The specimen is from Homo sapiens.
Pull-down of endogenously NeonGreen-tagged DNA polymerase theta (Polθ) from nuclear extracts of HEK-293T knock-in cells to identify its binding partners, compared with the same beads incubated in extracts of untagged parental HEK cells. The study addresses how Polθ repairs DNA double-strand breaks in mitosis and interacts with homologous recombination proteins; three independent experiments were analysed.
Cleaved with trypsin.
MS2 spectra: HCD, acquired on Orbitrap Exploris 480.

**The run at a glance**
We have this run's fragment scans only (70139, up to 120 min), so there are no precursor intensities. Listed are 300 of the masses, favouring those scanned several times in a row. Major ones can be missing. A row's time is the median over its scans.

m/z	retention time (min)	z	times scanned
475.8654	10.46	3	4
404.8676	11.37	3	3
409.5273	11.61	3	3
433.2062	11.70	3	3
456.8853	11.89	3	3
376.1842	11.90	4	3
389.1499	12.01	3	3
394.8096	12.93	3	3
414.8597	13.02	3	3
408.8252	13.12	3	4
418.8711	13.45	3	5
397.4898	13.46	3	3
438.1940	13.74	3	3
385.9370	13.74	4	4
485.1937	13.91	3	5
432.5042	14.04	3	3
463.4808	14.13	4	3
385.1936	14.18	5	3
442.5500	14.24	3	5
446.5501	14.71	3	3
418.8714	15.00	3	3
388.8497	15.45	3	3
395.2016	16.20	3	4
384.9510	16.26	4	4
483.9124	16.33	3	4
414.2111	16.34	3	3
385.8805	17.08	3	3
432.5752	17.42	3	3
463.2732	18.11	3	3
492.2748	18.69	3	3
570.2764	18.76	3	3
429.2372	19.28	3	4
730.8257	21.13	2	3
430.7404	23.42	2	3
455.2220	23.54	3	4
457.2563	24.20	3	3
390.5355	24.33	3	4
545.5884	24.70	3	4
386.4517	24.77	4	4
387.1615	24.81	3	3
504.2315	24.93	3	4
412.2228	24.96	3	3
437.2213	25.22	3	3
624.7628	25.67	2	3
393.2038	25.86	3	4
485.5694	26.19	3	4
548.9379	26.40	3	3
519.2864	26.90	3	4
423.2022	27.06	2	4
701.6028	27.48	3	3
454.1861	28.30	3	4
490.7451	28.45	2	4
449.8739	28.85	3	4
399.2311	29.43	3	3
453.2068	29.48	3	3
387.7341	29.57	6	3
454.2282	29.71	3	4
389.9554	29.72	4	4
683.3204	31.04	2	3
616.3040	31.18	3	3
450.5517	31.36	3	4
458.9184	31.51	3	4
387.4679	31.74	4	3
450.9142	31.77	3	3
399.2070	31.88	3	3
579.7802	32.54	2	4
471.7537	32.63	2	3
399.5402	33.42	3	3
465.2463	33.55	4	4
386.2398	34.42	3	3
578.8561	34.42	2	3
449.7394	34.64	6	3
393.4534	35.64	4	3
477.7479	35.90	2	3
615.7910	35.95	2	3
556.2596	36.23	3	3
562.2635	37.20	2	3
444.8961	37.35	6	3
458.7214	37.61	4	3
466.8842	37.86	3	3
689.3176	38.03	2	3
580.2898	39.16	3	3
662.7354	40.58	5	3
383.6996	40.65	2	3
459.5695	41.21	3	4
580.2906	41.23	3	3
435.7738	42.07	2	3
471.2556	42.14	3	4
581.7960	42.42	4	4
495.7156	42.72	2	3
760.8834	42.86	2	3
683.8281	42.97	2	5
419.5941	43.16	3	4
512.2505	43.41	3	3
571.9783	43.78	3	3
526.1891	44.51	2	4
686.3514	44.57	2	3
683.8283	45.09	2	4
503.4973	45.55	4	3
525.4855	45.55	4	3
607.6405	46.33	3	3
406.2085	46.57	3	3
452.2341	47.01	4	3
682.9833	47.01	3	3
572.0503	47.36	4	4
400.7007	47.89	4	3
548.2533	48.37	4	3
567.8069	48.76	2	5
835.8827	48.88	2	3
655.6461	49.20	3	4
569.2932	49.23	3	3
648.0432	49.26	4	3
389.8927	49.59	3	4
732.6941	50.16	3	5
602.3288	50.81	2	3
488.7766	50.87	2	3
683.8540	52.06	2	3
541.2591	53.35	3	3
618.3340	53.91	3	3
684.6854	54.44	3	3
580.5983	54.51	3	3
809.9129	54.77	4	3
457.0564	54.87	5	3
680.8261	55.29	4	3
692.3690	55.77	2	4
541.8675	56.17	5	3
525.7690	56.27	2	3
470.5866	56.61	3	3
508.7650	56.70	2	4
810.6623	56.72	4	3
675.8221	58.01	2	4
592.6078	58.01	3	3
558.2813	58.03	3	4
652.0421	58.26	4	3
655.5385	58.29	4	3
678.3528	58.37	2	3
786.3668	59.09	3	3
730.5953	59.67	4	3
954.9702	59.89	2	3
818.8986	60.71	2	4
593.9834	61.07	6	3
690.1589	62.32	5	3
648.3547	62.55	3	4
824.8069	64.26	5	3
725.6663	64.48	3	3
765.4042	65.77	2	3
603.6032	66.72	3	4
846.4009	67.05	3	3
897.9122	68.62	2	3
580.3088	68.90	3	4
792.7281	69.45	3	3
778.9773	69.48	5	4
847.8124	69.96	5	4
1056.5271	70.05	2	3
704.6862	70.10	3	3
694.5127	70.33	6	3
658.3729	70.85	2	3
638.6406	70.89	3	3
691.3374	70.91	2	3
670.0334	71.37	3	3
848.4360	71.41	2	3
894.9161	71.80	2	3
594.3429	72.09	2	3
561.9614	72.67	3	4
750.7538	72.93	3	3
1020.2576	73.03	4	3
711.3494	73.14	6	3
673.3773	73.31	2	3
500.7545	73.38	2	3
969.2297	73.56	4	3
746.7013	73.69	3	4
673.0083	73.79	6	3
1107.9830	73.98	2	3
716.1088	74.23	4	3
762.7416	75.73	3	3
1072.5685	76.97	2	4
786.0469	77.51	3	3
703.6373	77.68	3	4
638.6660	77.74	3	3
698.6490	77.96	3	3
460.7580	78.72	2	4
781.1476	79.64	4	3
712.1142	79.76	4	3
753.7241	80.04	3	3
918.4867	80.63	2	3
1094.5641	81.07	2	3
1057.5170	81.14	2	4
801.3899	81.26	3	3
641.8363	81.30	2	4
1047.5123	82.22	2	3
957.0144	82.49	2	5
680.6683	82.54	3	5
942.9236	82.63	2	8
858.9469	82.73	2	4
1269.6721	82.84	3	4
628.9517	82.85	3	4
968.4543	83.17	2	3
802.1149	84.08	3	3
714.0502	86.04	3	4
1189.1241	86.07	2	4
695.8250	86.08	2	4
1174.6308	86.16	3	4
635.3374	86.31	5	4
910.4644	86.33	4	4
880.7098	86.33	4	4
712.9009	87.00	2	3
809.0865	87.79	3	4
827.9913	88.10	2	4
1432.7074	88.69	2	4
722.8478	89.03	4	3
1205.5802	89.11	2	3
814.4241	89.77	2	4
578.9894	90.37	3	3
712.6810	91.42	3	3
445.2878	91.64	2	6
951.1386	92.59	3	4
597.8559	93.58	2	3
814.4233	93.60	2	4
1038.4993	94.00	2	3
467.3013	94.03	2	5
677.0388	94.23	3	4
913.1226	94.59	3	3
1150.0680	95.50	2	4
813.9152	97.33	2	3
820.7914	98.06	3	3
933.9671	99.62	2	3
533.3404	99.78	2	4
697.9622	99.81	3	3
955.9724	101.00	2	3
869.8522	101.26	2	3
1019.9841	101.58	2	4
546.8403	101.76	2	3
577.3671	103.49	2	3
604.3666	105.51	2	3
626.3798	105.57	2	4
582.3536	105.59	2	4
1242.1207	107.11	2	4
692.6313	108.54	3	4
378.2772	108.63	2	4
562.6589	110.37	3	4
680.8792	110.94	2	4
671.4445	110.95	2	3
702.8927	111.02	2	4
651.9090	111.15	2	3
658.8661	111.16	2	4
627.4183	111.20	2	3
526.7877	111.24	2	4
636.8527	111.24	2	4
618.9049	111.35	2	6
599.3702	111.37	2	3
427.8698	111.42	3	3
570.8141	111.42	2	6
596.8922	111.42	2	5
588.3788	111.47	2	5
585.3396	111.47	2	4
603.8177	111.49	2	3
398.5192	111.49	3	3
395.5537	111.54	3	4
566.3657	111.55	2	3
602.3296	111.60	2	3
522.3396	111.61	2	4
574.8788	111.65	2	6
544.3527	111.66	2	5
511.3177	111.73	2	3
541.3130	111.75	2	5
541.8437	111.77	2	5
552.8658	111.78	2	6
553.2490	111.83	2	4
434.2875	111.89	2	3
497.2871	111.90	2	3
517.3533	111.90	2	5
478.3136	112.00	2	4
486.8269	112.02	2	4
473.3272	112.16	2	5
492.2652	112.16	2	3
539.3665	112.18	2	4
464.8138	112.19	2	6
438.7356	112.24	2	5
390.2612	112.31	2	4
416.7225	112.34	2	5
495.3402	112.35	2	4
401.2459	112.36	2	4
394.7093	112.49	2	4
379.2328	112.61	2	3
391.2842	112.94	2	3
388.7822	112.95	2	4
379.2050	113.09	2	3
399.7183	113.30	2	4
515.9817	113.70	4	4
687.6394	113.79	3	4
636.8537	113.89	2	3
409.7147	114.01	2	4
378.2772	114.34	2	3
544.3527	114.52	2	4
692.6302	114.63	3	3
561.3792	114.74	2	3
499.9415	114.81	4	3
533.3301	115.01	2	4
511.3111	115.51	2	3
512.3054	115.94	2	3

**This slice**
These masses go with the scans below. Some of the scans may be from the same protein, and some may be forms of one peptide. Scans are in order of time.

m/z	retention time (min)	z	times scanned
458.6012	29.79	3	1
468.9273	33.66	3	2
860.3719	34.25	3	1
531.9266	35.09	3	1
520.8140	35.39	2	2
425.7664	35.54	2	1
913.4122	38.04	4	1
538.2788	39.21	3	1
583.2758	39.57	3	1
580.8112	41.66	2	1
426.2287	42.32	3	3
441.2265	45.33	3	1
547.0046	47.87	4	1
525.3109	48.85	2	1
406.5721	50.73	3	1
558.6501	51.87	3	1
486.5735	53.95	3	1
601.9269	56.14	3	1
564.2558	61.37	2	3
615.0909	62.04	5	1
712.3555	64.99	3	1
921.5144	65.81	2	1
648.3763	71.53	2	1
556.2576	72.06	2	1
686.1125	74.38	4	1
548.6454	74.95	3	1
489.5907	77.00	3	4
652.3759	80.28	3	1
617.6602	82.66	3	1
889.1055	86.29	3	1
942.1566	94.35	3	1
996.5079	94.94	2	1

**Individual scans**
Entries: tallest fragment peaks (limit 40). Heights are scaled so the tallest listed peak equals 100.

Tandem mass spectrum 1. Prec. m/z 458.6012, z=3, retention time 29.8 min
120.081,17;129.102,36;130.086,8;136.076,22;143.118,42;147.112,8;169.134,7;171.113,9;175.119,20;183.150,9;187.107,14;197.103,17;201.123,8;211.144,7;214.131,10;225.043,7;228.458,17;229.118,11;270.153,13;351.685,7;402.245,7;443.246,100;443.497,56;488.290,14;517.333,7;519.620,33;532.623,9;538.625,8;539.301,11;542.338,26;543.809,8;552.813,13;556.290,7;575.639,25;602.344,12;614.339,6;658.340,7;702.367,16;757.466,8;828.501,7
Fragment annotation:
  147.112 y1
  542.338 y5
  757.466 y7
  828.501 y8
  488.290 y9++
  552.813 y10++
  602.344 y11++
  171.113 b2
  614.339 b12++
  129.102 y1-H2O
  130.086 y1-NH3
  543.809 y10-H2O++
  143.118 a2
  120.081 imm. F
Likeliest peptide: GIVEFASKPAARK 99%
Source protein: Splicing factor, proline- and glutamine-rich (SFPQ, P23246)

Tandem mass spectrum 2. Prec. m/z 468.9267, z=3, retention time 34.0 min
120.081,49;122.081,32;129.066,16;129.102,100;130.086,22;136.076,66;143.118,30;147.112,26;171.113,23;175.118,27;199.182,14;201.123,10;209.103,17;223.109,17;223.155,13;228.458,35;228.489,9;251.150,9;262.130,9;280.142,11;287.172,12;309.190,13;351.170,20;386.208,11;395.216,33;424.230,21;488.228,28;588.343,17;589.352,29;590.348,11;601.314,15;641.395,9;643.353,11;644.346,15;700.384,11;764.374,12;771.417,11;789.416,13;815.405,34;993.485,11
Fragment annotation:
  147.112 y1
  351.170 y3
  488.228 y4
  601.314 y5
  764.374 y6
  993.485 y9
  641.395 b7
  129.102 y1-H2O
  130.086 y1-NH3
  287.172 y3-CH4SO
  424.230 y4-CH4SO
  771.417 y7-CH4SO
  136.076 imm. Y
Likeliest peptide: KLGLGTAYIHGM(ox)K 99%
Source protein: Dolichol-phosphate mannosyltransferase subunit 1 (DPM1, O60762)

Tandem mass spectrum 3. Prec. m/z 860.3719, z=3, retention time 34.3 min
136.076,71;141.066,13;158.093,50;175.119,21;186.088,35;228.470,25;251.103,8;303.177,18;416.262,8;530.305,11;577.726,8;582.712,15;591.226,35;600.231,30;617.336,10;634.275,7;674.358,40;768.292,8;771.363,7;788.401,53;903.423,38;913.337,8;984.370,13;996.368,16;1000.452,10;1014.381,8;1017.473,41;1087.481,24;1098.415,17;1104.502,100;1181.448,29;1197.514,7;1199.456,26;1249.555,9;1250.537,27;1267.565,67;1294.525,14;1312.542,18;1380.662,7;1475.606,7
Fragment annotation:
  175.119 y1
  303.177 y2
  416.262 y3
  530.305 y4
  617.336 y5
  674.358 y6
  788.401 y7
  903.423 y8
  1017.473 y9
  1104.502 y10
  1267.565 y11
  1380.662 y12
  1197.514 y21++
  186.088 b2
  768.292 b7
  984.370 b9
  1098.415 b10
  1199.456 b11
  600.231 b11++
  1312.542 b12
  1475.606 b13
  1000.452 y9-NH3
  1087.481 y10-NH3
  1249.555 y11-H2O
  1250.537 y11-NH3
  1181.448 b11-H2O
  591.226 b11-H2O++
  1294.525 b12-H2O
  158.093 a2
  251.103 int YS
  136.076 imm. Y
Likeliest peptide: NASEDNHSENTLYSNDNGSNLQR 99%
Source protein: Serum response factor-binding protein 1 (SRFBP1, Q8NEF9)

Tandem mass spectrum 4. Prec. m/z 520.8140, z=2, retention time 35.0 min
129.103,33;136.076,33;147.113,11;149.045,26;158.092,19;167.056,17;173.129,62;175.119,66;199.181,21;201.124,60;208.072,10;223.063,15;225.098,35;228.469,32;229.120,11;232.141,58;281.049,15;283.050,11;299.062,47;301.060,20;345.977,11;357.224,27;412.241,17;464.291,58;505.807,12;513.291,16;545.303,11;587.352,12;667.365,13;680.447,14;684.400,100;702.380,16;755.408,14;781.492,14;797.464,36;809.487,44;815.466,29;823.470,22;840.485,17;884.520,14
Fragment annotation:
  175.119 y1
  232.141 y2
  587.352 y5
  684.400 y6
  201.124 b2
  357.224 b3
  680.447 b6
  809.487 b7
  158.092 y1-NH3
  412.241 y7-NH3++
  173.129 a2
  781.492 a7
Likeliest peptide: SIRPLLEGR 99%
Source protein: ATP-dependent RNA helicase DDX18 (DDX18, Q9NVP1)

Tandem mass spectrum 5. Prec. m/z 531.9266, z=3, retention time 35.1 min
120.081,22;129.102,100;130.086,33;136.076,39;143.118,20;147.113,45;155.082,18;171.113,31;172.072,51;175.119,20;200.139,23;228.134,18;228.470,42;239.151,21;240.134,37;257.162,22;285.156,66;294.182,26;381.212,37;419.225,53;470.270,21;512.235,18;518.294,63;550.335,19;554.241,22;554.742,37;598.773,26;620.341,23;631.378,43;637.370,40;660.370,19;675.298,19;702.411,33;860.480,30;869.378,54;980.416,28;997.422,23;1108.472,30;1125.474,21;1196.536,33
Fragment annotation:
  147.113 y1
  512.235 y4
  675.298 y5
  869.378 y7
  1196.536 y10
  598.773 y10++
  171.113 b2
  285.156 b3
  129.102 y1-H2O
  130.086 y1-NH3
  980.416 y8-NH3
  1108.472 y9-NH3
  554.241 y9-H2O++
  554.742 y9-NH3++
  381.212 b4-NH3
  143.118 a2
  257.162 a3
  172.072 int GN
  200.139 int NL-CO
  228.134 int NL
  136.076 imm. Y
Likeliest peptide: IGNLAQQGHYDSYK 99%
Source protein: Paired box protein Pax-9 (PAX9, P55771)

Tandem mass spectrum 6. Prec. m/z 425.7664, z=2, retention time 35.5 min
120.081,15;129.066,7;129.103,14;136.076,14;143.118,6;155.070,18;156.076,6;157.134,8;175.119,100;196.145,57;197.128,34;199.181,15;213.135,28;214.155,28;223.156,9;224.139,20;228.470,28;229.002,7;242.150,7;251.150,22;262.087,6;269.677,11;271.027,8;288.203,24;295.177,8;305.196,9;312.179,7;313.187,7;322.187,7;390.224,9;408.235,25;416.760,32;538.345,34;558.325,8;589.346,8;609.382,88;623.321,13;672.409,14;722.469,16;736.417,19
Fragment annotation:
  175.119 y1
  288.203 y2
  538.345 y4
  269.677 y4++
  609.382 y5
  305.196 y5++
  722.469 y6
  242.150 b2
  313.187 b3
  408.235 y3-NH3
  224.139 b2-H2O
  295.177 b3-H2O
  214.155 a2
  416.760 parent-H2O++
  223.156 int IH-CO
  251.150 int IH
  322.187 int AIH
Likeliest peptide: QLAIHLR 98%
Source protein: Nucleolar complex protein 2 homolog (NOC2L, Q9Y3T9)

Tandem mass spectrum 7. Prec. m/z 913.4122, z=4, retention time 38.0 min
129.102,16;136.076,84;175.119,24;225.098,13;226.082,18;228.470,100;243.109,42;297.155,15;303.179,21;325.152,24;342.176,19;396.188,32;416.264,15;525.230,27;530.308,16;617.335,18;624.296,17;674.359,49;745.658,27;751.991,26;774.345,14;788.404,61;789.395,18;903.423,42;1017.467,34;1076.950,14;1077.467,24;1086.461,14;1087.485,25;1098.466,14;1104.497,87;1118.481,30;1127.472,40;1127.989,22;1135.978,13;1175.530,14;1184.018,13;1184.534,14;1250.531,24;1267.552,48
Relative to scan 3, the neutral mass is about 1071.53 Da heavier. Shared peaks include that scan's y4, y5, y6, y7, y8, y9, y10 and y11. Shifted by that mass, divided by the ion's charge: scan 3's b11++ to 1135.978 (b21++ here).
Fragment annotation:
  175.119 y1
  303.179 y2
  416.264 y3
  530.308 y4
  617.335 y5
  674.359 y6
  788.404 y7
  903.423 y8
  1017.467 y9
  1104.497 y10
  1267.552 y11
  243.109 b2
  342.176 b3
  1135.978 b21++
  1087.485 y10-NH3
  1250.531 y11-NH3
  225.098 b2-H2O
  226.082 b2-NH3
  325.152 b3-NH3
  396.188 b4-NH3
  525.230 b5-NH3
  624.296 b6-NH3
  1076.950 b20-NH3++
  1127.472 b21-NH3++
  1184.018 b22-NH3++
  136.076 imm. Y
Likeliest peptide: QNVAEVESSKNASEDNHSENTLYSNDNGSNLQR 90%
Source protein: Serum response factor-binding protein 1 (SRFBP1, Q8NEF9)

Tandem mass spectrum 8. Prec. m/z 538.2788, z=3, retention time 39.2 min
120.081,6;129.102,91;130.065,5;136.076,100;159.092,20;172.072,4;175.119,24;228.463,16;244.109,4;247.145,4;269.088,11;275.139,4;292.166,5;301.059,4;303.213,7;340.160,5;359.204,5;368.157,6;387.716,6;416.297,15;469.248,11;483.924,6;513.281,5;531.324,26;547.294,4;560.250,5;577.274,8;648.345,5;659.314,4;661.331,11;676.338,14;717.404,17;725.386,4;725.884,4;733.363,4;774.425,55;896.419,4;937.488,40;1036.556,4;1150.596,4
Fragment annotation:
  175.119 y1
  303.213 y2
  416.297 y3
  531.324 y4
  717.404 y5
  359.204 y5++
  774.425 y6
  387.716 y6++
  937.488 y7
  469.248 y7++
  1036.556 y8
  547.294 y9++
  1150.596 y10
  661.331 y12++
  725.386 y13++
  483.924 y13+++
  292.166 b2
  577.274 b6
  676.338 b7
  896.419 b9
  275.139 b2-NH3
  560.250 b6-NH3
  659.314 b7-NH3
  648.345 a7
  172.072 int GN
  244.109 int GW
  136.076 imm. Y
  159.092 imm. W
  725.884 y13++ isotope
Likeliest peptide: YKGNGGVYGWDLKR 99%
Source protein: Dolichol-phosphate mannosyltransferase subunit 1 (DPM1, O60762)

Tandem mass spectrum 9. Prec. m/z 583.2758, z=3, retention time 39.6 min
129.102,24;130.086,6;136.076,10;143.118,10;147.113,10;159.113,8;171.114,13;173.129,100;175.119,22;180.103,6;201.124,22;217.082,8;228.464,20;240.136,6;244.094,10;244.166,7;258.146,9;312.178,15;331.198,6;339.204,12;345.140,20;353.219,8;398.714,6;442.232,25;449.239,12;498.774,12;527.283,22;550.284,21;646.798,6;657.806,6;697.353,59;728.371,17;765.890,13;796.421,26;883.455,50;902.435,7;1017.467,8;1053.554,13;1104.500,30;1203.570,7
Fragment annotation:
  147.113 y1
  244.166 y2
  331.198 y3
  728.371 y6
  902.435 y8
  1017.467 y9
  1104.500 y10
  1203.570 y11
  201.124 b2
  129.102 y1-H2O
  130.086 y1-NH3
  657.806 y12-NH3++
  173.129 a2
  345.140 int TDQ
  136.076 imm. Y
Likeliest peptide: SITDQVSDSSPYHSPK 99%
Source protein: Paired box protein Pax-9 (PAX9, P55771)
Looks chimeric with: LGLSVFTHHR, charge 2, m/z 583.83; its peaks: b2 171.114, y1 175.119, y2 312.178, y3 449.239, y4 550.284, y5 697.353, y6 796.421, y7 883.455, y9 1053.554

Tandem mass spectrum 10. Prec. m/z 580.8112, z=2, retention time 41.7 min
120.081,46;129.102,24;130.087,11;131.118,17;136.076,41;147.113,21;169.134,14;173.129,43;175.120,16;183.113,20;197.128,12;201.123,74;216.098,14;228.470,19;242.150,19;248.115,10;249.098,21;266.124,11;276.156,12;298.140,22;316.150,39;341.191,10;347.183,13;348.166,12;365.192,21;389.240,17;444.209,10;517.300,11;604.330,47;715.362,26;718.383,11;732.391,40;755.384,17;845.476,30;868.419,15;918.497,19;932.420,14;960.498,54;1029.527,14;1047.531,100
Fragment annotation:
  147.113 y1
  276.156 y2
  389.240 y3
  517.300 y4
  604.330 y5
  732.391 y6
  845.476 y7
  960.498 y8
  1047.531 y9
  201.123 b2
  316.150 b3
  129.102 y1-H2O
  130.087 y1-NH3
  715.362 y6-NH3
  1029.527 y9-H2O
  183.113 b2-H2O
  298.140 b3-H2O
  173.129 a2
  216.098 int QS
  242.150 int IQ
  444.209 int SDIQ
Likeliest peptide: ISDIQSQLEK 99%
Source protein: ATP-dependent RNA helicase DDX18 (DDX18, Q9NVP1)

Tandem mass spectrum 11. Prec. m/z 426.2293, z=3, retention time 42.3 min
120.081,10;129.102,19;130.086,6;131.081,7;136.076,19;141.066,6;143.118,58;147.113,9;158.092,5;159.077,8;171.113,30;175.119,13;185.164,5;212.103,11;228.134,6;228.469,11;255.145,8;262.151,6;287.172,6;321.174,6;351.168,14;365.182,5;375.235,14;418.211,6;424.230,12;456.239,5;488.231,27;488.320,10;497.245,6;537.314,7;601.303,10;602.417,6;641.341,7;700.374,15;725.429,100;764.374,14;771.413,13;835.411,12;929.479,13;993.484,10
Compared with scan 2, the neutral mass is about 128.09 Da lighter. Recurring here: that scan's y1, y3, y4, y6 and y9.
Fragment annotation:
  147.113 y1
  351.168 y3
  488.231 y4
  764.374 y6
  835.411 y7
  418.211 y7++
  993.484 y9
  497.245 y9++
  171.113 b2
  129.102 y1-H2O
  130.086 y1-NH3
  287.172 y3-CH4SO
  424.230 y4-CH4SO
  537.314 y5-CH4SO
  700.374 y6-CH4SO
  771.413 y7-CH4SO
  929.479 y9-CH4SO
  143.118 a2
  228.134 int GLG
  136.076 imm. Y
Likeliest peptide: LGLGTAYIHGM(ox)K 99%
Source protein: Dolichol-phosphate mannosyltransferase subunit 1 (DPM1, O60762)

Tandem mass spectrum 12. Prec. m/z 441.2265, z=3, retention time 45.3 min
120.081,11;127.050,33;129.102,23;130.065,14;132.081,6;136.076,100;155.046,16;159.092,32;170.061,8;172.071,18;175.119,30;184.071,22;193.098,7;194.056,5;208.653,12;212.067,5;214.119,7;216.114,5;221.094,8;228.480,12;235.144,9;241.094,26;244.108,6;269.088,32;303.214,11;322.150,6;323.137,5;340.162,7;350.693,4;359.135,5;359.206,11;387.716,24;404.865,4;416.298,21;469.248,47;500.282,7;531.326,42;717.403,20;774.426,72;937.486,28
Compared with scan 8, the neutral mass is about 291.16 Da lighter. The peaks in common include scan 8's y3, y4, y5, y5++, y6, y6++, y7 and y7++.
Fragment annotation:
  175.119 y1
  303.214 y2
  416.298 y3
  208.653 y3++
  531.326 y4
  717.403 y5
  359.206 y5++
  774.426 y6
  387.716 y6++
  937.486 y7
  469.248 y7++
  172.071 b2
  350.693 y5-NH3++
  155.046 b2-NH3
  212.067 b3-NH3
  269.088 b4-NH3
  193.098 int YG-CO
  214.119 int GGV
  216.114 int GW-CO
  221.094 int YG
  244.108 int GW
  359.135 int GWD
  136.076 imm. Y
  159.092 imm. W
Likeliest peptide: GNGGVYGWDLKR 99%
Source protein: Dolichol-phosphate mannosyltransferase subunit 1 (DPM1, O60762)

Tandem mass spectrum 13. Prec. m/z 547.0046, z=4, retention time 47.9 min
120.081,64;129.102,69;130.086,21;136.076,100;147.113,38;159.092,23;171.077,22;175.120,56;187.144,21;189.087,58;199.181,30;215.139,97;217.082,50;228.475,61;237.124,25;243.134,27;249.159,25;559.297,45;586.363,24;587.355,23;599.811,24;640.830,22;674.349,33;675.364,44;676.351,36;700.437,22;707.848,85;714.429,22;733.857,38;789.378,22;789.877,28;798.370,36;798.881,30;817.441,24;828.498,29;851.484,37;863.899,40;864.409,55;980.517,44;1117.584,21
Fragment annotation:
  175.120 y1
  586.363 y5
  714.429 y6
  851.484 y7
  980.517 y8
  1117.584 y9
  559.297 y9++
  640.830 y10++
  676.351 y11++
  733.857 y12++
  798.370 y13++
  863.899 y14++
  243.134 b2
  789.378 y13-H2O++
  789.877 y13-NH3++
  215.139 a2
  189.087 int ES-CO
  217.082 int ES
  136.076 imm. Y
Likeliest peptide: LESEMEDAYHEHQANLLR 99%
Source protein: Splicing factor, proline- and glutamine-rich (SFPQ, P23246)

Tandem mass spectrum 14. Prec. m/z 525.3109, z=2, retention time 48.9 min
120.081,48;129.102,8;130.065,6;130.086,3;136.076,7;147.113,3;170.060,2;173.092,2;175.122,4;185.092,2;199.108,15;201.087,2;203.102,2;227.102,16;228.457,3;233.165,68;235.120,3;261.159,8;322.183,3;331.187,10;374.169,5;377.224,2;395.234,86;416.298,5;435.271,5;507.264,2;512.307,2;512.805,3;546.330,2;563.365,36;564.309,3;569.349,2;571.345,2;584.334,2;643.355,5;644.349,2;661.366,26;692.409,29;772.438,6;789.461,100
Fragment annotation:
  147.113 y1
  416.298 y3
  563.365 y4
  692.409 y5
  789.461 y6
  395.234 y6++
  261.159 b2
  129.102 y1-H2O
  130.086 y1-NH3
  772.438 y6-NH3
  233.165 a2
  199.108 int PE-CO
  227.102 int PE
  374.169 int PEF
  643.355 int PEFIR
  120.081 imm. F
Likeliest peptide: FIPEFIRK 99%
Source protein: Dolichol-phosphate mannosyltransferase subunit 1 (DPM1, O60762)

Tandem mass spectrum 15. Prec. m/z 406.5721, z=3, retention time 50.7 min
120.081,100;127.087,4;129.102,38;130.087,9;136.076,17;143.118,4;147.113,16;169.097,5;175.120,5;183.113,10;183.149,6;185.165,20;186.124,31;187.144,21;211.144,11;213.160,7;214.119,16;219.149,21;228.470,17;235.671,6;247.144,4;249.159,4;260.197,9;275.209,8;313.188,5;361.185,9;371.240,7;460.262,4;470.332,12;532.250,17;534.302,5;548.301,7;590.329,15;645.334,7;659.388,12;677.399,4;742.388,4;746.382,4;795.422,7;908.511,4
Fragment annotation:
  147.113 y1
  275.209 y2
  659.388 y6
  247.144 b2
  361.185 b3
  460.262 b4
  129.102 y1-H2O
  130.087 y1-NH3
  219.149 a2
  313.188 int VNV
  120.081 imm. F
Likeliest peptide: FVNVVPT(-h2o)FGKK 45%
Source protein: Ubiquitin-like FUBI-ribosomal protein eS30 fusion protein (FAU, P62861), if the peptide is right

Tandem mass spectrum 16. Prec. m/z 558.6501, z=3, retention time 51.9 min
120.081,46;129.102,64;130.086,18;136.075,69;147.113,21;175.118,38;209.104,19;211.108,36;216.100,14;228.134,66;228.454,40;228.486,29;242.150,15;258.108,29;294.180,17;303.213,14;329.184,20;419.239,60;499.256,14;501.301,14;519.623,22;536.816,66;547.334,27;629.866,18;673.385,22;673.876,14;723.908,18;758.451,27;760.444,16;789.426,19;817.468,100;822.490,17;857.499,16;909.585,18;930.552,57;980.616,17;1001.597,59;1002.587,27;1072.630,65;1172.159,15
Fragment annotation:
  175.118 y1
  419.239 y3
  547.334 y4
  760.444 y6
  817.468 y7
  930.552 y8
  1001.597 y9
  501.301 y9++
  1072.630 y10
  536.816 y10++
  629.866 y12++
  673.385 y13++
  723.908 y14++
  228.134 b2
  329.184 b3
  211.108 b2-NH3
  242.150 int VAA
  120.081 imm. F
Likeliest peptide: VQTSSVAALGNVKPFR 99%
Source protein: Transcriptional repressor RHIT (ZNF205, O95201)

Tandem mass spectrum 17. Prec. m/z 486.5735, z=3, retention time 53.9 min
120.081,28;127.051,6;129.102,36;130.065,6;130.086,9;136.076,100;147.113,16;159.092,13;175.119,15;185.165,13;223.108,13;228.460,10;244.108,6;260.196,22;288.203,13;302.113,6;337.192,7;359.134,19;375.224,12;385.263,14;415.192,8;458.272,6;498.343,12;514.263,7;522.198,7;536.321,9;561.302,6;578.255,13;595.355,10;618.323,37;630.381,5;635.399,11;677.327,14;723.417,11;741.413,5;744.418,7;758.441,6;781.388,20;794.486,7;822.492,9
Fragment annotation:
  147.113 y1
  260.196 y2
  375.224 y3
  561.302 y4
  618.323 y5
  781.388 y6
  578.255 b6
  677.327 b7
  129.102 y1-H2O
  130.086 y1-NH3
  244.108 int GW
  302.113 int WD
  359.134 int GWD
  522.198 int YGWD
  136.076 imm. Y
  159.092 imm. W
Likeliest peptide: YKGN(deam)GGVYGWDLK 90%
Source protein: Dolichol-phosphate mannosyltransferase subunit 1 (DPM1, O60762)

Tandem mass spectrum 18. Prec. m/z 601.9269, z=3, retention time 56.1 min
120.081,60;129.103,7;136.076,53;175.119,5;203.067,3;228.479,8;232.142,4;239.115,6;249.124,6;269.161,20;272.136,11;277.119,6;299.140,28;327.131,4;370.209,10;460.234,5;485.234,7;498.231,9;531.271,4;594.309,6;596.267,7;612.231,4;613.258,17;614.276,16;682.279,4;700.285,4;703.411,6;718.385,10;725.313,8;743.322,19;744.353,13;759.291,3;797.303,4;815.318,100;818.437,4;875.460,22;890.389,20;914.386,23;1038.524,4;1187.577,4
Fragment annotation:
  269.161 y2
  370.209 y3
  485.234 y4
  614.276 y5
  743.322 y6
  890.389 y7
  596.267 y10++
  272.136 b2
  498.231 b4
  613.258 b5
  700.285 b6
  815.318 b7
  914.386 b8
  725.313 y6-H2O
  682.279 b6-H2O
  797.303 b7-H2O
  203.067 int DS
  239.115 int TH
  249.124 int FE-CO
  277.119 int FE
  120.081 imm. F
Likeliest peptide: RDPEDSDVFEEDTHL 99%
Source protein: Podocalyxin-like protein 2 (PODXL2, Q9NZ53)

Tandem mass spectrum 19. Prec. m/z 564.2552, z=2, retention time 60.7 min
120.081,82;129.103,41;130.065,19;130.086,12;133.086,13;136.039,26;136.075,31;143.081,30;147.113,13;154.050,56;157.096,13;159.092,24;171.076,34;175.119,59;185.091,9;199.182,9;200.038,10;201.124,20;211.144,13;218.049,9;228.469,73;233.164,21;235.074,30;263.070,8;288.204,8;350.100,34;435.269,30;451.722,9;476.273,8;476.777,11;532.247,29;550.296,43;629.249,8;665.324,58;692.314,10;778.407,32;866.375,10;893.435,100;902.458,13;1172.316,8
Fragment annotation:
  175.119 y1
  288.204 y2
  435.269 y3
  550.296 y4
  665.324 y5
  778.407 y6
  893.435 y7
  235.074 b2
  350.100 b3
  171.076 b2-CH4SO
  263.070 int M(ox)D
  120.081 imm. F
Likeliest peptide: SM(ox)DIDDFIR 99%
Source protein: Dimethyladenosine transferase (DIMT1, Q9UNQ2)

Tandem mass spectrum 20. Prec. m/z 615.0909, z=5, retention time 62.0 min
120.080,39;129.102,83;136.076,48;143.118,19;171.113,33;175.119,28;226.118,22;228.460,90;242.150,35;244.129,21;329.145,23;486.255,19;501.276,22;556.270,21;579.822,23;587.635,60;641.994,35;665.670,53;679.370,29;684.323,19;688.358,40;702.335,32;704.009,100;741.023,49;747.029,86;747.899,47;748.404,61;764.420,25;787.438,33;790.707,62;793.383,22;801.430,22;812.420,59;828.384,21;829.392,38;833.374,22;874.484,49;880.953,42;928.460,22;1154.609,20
Fragment annotation:
  175.119 y1
  579.822 y9++
  679.370 y11++
  747.899 y12++
  812.420 y13++
  880.953 y14++
  587.635 y14+++
  641.994 y15+++
  665.670 y16+++
  704.009 y17+++
  747.029 y18+++
  790.707 y19+++
  244.129 b2
  486.255 b4
  702.335 b6
  833.374 b7
  226.118 b2-H2O
  556.270 b5-NH3
  684.323 b6-H2O
  136.076 imm. Y
  748.404 y12++ isotope
Likeliest peptide: DKLESEMEDAYHEHQANLLRQDLMR 99%
Source protein: Splicing factor, proline- and glutamine-rich (SFPQ, P23246)

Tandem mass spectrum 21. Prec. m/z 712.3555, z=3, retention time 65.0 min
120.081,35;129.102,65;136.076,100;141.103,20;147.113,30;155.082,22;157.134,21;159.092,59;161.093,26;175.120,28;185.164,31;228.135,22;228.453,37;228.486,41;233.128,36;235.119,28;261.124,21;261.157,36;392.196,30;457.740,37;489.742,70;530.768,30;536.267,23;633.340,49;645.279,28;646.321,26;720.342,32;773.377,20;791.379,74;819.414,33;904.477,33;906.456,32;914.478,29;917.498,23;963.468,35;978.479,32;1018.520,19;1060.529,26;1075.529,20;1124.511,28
Fragment annotation:
  147.113 y1
  261.157 y3
  392.196 y4
  633.340 y7
  819.414 y8
  906.456 y9
  963.468 y10
  1060.529 y11
  530.768 y11++
  235.119 b2
  720.342 b8
  791.379 b9
  904.477 b10
  1018.520 b11
  1075.529 b12
  129.102 y1-H2O
  773.377 b9-H2O
  155.082 int GP
  228.135 int LN
  159.092 imm. W
Likeliest peptide: HPSLNGGGALNGPGSWGALMGGK 99%
Source protein: Podocalyxin-like protein 2 (PODXL2, Q9NZ53)

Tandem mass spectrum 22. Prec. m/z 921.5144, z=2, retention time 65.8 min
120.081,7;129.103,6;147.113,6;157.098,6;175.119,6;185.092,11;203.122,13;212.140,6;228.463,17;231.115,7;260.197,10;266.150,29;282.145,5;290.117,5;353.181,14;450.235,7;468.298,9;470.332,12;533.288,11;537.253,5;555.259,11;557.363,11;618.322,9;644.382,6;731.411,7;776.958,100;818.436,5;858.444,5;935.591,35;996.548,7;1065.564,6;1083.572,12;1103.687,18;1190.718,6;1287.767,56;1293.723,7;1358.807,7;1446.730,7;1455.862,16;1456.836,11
Fragment annotation:
  147.113 y1
  260.197 y2
  470.332 y4
  557.363 y5
  935.591 y9
  468.298 y9++
  1103.687 y11
  1190.718 y12
  1287.767 y13
  644.382 y13++
  1358.807 y14
  1455.862 y15
  776.958 y16++
  290.117 b3
  555.259 b6
  129.103 y1-H2O
  537.253 b6-H2O
  157.098 int SP-CO
  185.092 int SP
  266.150 int PPA
  282.145 int SPP
  353.181 int ASPP
  450.235 int PPAPS
Likeliest peptide: MASPPAPSPAPPAISPIIK 99%
Source protein: Cdc42 effector protein 1 (CDC42EP1, Q00587)

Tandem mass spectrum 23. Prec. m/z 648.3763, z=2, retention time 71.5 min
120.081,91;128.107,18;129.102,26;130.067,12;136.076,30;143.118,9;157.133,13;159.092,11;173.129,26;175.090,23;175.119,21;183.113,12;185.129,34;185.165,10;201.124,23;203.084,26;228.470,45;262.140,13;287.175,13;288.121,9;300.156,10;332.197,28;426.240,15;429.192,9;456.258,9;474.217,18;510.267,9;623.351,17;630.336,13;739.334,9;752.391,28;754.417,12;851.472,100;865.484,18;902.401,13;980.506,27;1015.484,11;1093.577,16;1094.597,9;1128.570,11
Fragment annotation:
  175.119 y1
  456.258 y4
  754.417 y8
  851.472 y9
  426.240 y9++
  185.129 b2
  332.197 b3
  623.351 y6-NH3
  1094.597 y11-NH3
  157.133 a2
  120.081 imm. F
Likeliest peptide: ALFLPGGALPSPR 99%
Source protein: Transcriptional repressor RHIT (ZNF205, O95201)
Looks chimeric with: VTEGLVDVILYHQPDDK, charge 3, m/z 647.67; its peaks: b2 201.124, y2 262.140, y4 474.217, y6 739.334, y7 902.401, y8 1015.484, y9 1128.570

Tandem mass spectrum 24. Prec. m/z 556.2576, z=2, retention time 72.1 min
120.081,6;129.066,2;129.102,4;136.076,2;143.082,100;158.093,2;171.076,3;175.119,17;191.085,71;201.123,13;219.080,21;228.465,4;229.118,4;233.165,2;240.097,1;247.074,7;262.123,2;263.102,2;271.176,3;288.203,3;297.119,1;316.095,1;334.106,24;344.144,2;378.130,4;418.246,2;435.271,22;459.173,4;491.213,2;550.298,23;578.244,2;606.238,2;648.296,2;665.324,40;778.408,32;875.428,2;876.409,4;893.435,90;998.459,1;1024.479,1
Compared with scan 19, this peptide measures about 16.00 Da lighter. The peaks in common include scan 19's y1, y2, y3, y4, y5, y6 and y7. Moved by the same mass: that scan's b2 to 219.080, b3 to 334.106.
Fragment annotation:
  175.119 y1
  288.203 y2
  435.271 y3
  550.298 y4
  665.324 y5
  778.408 y6
  893.435 y7
  1024.479 y8
  219.080 b2
  334.106 b3
  158.093 y1-NH3
  271.176 y2-NH3
  418.246 y3-NH3
  648.296 y5-NH3
  875.428 y7-H2O
  876.409 y7-NH3
  316.095 b3-H2O
  191.085 a2
  201.123 int DI-CO
  229.118 int DI
  247.074 int MD
  263.102 int DF
  344.144 int DID
  378.130 int DDF
  459.173 int DIDD
  491.213 int IDDF
  120.081 imm. F
Likeliest peptide: SMDIDDFIR 99%
Source protein: Dimethyladenosine transferase (DIMT1, Q9UNQ2)

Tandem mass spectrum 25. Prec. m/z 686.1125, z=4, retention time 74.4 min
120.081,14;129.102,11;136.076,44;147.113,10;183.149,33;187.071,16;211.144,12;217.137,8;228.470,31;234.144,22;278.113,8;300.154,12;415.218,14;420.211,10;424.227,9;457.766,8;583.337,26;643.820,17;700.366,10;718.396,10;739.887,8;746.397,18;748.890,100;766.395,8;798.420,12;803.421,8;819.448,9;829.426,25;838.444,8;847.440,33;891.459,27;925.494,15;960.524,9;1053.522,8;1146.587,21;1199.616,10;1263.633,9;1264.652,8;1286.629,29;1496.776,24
Fragment annotation:
  147.113 y1
  234.144 y2
  420.211 y4
  838.444 y7
  1199.616 y10
  1286.629 y11
  643.820 y11++
  700.366 y12++
  1496.776 y13
  748.890 y13++
  798.420 y14++
  891.459 y16++
  583.337 b5
  746.397 b6
  847.440 b7
  424.227 b7++
  960.524 b8
  1146.587 b10
  129.102 y1-H2O
  739.887 y13-H2O++
  829.426 b7-H2O
  415.218 b7-H2O++
  718.396 a6
  819.448 a7
  183.149 int PI-CO
  187.071 int GE
  211.144 int PI
  278.113 int NY
  300.154 int IGE
  120.081 imm. F
  136.076 imm. Y
Likeliest peptide: ARQLNYTIGEVPISFVDRVYGESK 99%
Source protein: Dolichol-phosphate mannosyltransferase subunit 1 (DPM1, O60762)

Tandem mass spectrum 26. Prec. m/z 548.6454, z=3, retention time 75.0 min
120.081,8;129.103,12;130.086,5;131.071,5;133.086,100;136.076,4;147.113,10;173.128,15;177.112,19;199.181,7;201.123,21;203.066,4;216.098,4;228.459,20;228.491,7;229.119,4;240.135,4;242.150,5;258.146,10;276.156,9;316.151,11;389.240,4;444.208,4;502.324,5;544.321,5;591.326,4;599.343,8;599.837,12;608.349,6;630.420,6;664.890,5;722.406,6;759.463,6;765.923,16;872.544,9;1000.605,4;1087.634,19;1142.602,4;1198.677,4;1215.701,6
Relative to scan 10, the neutral mass is about 483.31 Da heavier. Shared peaks include that scan's b2, b3, y1, y2 and y3. Moved by the same mass: scan 10's y4 to 1000.605 (y8 here), y5 to 1087.634 (y9 here), y6 to 1215.701 (y10 here).
Fragment annotation:
  147.113 y1
  276.156 y2
  389.240 y3
  502.324 y4
  630.420 y5
  759.463 y6
  872.544 y7
  1000.605 y8
  1087.634 y9
  544.321 y9++
  1215.701 y10
  608.349 y10++
  664.890 y11++
  722.406 y12++
  765.923 y13++
  201.123 b2
  316.151 b3
  1142.602 b10
  129.103 y1-H2O
  130.086 y1-NH3
  258.146 y2-H2O
  1198.677 y10-NH3
  599.343 y10-H2O++
  599.837 y10-NH3++
  173.128 a2
  203.066 int SD
  216.098 int QS
  229.119 int DI
  242.150 int IQ
  444.208 int SDIQ
Likeliest peptide: ISDIQSQLEKLIEK 99%
Source protein: ATP-dependent RNA helicase DDX18 (DDX18, Q9NVP1)

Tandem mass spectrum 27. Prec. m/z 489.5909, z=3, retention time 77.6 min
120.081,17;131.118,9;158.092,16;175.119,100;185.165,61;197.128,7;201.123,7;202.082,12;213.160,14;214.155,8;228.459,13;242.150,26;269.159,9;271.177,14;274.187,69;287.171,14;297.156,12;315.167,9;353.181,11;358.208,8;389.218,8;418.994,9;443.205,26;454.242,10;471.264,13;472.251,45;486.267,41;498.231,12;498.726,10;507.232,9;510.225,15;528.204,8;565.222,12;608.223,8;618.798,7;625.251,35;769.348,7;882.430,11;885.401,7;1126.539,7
Fragment annotation:
  472.251 y9++
  507.232 b10++
  1126.539 b11
  498.231 b10-H2O++
  498.726 b10-NH3++
Likeliest peptide: KSHNGAETTSLPPK 60%
Source protein: Outer kinetochore KNL1 complex subunit KNL1 (KNL1, Q8NG31), if the peptide is right

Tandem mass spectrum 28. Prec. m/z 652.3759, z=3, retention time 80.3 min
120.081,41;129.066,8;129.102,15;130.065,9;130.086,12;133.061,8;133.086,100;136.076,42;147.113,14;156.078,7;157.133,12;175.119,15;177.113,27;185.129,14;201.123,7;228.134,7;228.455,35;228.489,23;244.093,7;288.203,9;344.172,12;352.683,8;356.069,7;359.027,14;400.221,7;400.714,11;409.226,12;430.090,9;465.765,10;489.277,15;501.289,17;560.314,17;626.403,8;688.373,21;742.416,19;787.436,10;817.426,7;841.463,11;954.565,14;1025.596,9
Fragment annotation:
  175.119 y1
  742.416 y6
  841.463 y7
  954.565 y8
  1025.596 y9
  352.683 b6++
  409.226 b7++
  465.765 b8++
  501.289 b9++
  344.172 b6-NH3++
  400.221 b7-H2O++
  400.714 b7-NH3++
Likeliest peptide: QHRGPQLLALVEEVLPR 90%
Source protein: Podocalyxin-like protein 2 (PODXL2, Q9NZ53)

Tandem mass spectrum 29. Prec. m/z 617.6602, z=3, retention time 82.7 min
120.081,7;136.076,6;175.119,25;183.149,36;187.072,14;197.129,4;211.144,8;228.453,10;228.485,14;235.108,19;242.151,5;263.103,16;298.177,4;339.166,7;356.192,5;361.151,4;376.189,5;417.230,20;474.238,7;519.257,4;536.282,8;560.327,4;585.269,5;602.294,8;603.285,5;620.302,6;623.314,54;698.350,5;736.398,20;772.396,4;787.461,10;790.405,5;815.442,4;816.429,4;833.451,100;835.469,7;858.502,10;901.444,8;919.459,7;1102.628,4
Fragment annotation:
  175.119 y1
  536.282 y4
  623.314 y5
  736.398 y6
  833.451 y7
  417.230 y7++
  242.151 b2
  356.192 b3
  519.257 b4
  620.302 b5
  790.405 b7
  919.459 b8
  815.442 y7-H2O
  816.429 y7-NH3
  339.166 b3-NH3
  602.294 b5-H2O
  603.285 b5-NH3
  772.396 b7-H2O
  901.444 b8-H2O
  183.149 int PI-CO
  187.072 int GE
  197.129 int VP
  211.144 int PI
  235.108 int SF
  298.177 int PIS
  120.081 imm. F
  136.076 imm. Y
Likeliest peptide: QLNYTIGEVPISFVDR 99%
Source protein: Dolichol-phosphate mannosyltransferase subunit 1 (DPM1, O60762)

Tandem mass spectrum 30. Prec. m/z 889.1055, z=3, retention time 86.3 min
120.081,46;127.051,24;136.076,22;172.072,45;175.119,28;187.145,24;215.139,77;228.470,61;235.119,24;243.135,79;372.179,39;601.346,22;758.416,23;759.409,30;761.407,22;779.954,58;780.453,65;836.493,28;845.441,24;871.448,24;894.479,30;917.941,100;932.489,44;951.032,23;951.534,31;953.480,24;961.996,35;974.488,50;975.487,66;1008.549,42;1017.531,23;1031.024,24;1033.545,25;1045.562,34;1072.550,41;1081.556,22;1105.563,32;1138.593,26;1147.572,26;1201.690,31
Fragment annotation:
  1147.572 y19++
  243.135 b2
  372.179 b3
  215.139 a2
Likeliest peptide: LEELDALLLEEETVDREQPHWT 60%
Source protein: Proline-rich protein 14 (PRR14, Q9BWN1), if the peptide is right

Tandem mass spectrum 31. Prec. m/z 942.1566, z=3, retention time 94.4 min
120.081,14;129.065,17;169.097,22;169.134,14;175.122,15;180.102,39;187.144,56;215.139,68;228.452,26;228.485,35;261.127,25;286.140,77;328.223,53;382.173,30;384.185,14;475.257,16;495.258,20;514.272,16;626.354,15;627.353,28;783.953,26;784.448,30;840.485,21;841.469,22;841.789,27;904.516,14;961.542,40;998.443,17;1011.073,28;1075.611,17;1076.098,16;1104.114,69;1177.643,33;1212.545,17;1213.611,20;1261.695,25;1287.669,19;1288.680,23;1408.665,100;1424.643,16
Fragment annotation:
  175.122 y1
  783.953 y15++
  840.485 y16++
  904.516 y17++
  961.542 y18++
  1011.073 y19++
  1075.611 y20++
  1104.114 y21++
  1177.643 y22++
  1261.695 y24++
  286.140 int GEV
  120.081 imm. F
  784.448 y15++ isotope
Likeliest peptide: (ac)-MEPAFGEVNQLGGVFVNGRPLPNAIR 90%
Source protein: Paired box protein Pax-9 (PAX9, P55771)

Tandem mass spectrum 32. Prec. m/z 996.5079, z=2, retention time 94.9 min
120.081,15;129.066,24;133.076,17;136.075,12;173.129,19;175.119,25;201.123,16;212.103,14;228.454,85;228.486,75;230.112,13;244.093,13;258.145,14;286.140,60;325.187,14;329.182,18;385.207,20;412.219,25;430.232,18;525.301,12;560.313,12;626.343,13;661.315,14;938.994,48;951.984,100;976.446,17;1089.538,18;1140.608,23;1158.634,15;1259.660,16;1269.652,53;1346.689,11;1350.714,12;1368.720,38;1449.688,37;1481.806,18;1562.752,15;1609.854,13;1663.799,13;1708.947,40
Fragment annotation:
  661.315 y6
  976.446 y9
  1089.538 y10
  1259.660 y12
  1346.689 y13
  1449.688 y14
  1562.752 y15
  1663.799 y16
  201.123 b2
  329.182 b3
  430.232 b4
  412.219 b4-H2O
  525.301 b5-H2O
  173.129 a2
  258.145 int SGL
Likeliest peptide: SIQTICSGLLTDVEDQAAK 90%
Source protein: Lysine-specific demethylase RSBN1L (RSBN1L, Q6PCB5)

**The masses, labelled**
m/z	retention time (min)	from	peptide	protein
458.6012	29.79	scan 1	GIVEFASKPAARK	SFPQ
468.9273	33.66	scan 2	KLGLGTAYIHGM(ox)K	DPM1
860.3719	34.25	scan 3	NASEDNHSENTLYSNDNGSNLQR	SRFBP1
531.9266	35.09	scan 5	IGNLAQQGHYDSYK	PAX9
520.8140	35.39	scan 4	SIRPLLEGR	DDX18
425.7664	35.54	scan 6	QLAIHLR	NOC2L
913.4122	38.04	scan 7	QNVAEVESSKNASEDNHSENTLYSNDNGSNLQR	SRFBP1
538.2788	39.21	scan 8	YKGNGGVYGWDLKR	DPM1
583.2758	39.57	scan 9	SITDQVSDSSPYHSPK	PAX9
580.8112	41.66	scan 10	ISDIQSQLEK	DDX18
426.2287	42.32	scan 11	LGLGTAYIHGM(ox)K	DPM1
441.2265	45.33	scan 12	GNGGVYGWDLKR	DPM1
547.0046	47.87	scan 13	LESEMEDAYHEHQANLLR	SFPQ
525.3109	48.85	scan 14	FIPEFIRK	DPM1
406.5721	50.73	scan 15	FVNVVPT(-h2o)FGKK (only a guess)	FAU, if the peptide is right
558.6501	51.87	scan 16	VQTSSVAALGNVKPFR	ZNF205
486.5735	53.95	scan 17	YKGN(deam)GGVYGWDLK	DPM1
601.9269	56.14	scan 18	RDPEDSDVFEEDTHL	PODXL2
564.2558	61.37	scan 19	SM(ox)DIDDFIR	DIMT1
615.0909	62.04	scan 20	DKLESEMEDAYHEHQANLLRQDLMR	SFPQ
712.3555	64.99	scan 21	HPSLNGGGALNGPGSWGALMGGK	PODXL2
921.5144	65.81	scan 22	MASPPAPSPAPPAISPIIK	CDC42EP1
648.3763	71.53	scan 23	ALFLPGGALPSPR	ZNF205
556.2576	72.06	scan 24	SMDIDDFIR	DIMT1
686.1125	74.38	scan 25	ARQLNYTIGEVPISFVDRVYGESK	DPM1
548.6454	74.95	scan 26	ISDIQSQLEKLIEK	DDX18
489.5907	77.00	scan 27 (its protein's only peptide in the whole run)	KSHNGAETTSLPPK (uncertain)	KNL1, if the peptide is right (rests on one peptide)
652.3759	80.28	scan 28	QHRGPQLLALVEEVLPR	PODXL2
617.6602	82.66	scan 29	QLNYTIGEVPISFVDR	DPM1
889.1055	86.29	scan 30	LEELDALLLEEETVDREQPHWT (uncertain)	PRR14, if the peptide is right
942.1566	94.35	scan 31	(ac)-MEPAFGEVNQLGGVFVNGRPLPNAIR	PAX9
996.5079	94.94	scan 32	SIQTICSGLLTDVEDQAAK	RSBN1L

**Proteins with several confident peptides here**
- Scans 1, 13 and 20: 3 peptides of Splicing factor, proline- and glutamine-rich (SFPQ, P23246). These scans cover residues 414-426 and 517-541 of its 707 residues.
- Scans 2, 8, 11, 12, 14, 17, 25 and 29: 8 peptides of Dolichol-phosphate mannosyltransferase subunit 1 (DPM1, O60762). These scans cover residues 95-107, 127-134, 148-161 and 217-240 of its 260 residues.
- Scans 3 and 7: 2 peptides of Serum response factor-binding protein 1 (SRFBP1, Q8NEF9). These scans cover residues 128-160 of its 429 residues.
- Scans 4, 10 and 26: 3 peptides of ATP-dependent RNA helicase DDX18 (DDX18, Q9NVP1). These scans cover residues 209-217 and 558-571 of its 670 residues.
- Scans 5, 9 and 31: 3 peptides of Paired box protein Pax-9 (PAX9, P55771). These scans cover residues 1-26, 131-144 and 206-221 of its 341 residues.
- Scans 16 and 23: 2 peptides of Transcriptional repressor RHIT (ZNF205, O95201). These scans cover residues 84-96 and 207-222 of its 554 residues.
- Scans 18, 21 and 28: 3 peptides of Podocalyxin-like protein 2 (PODXL2, Q9NZ53). These scans cover residues 407-423 and 568-605 of its 605 residues.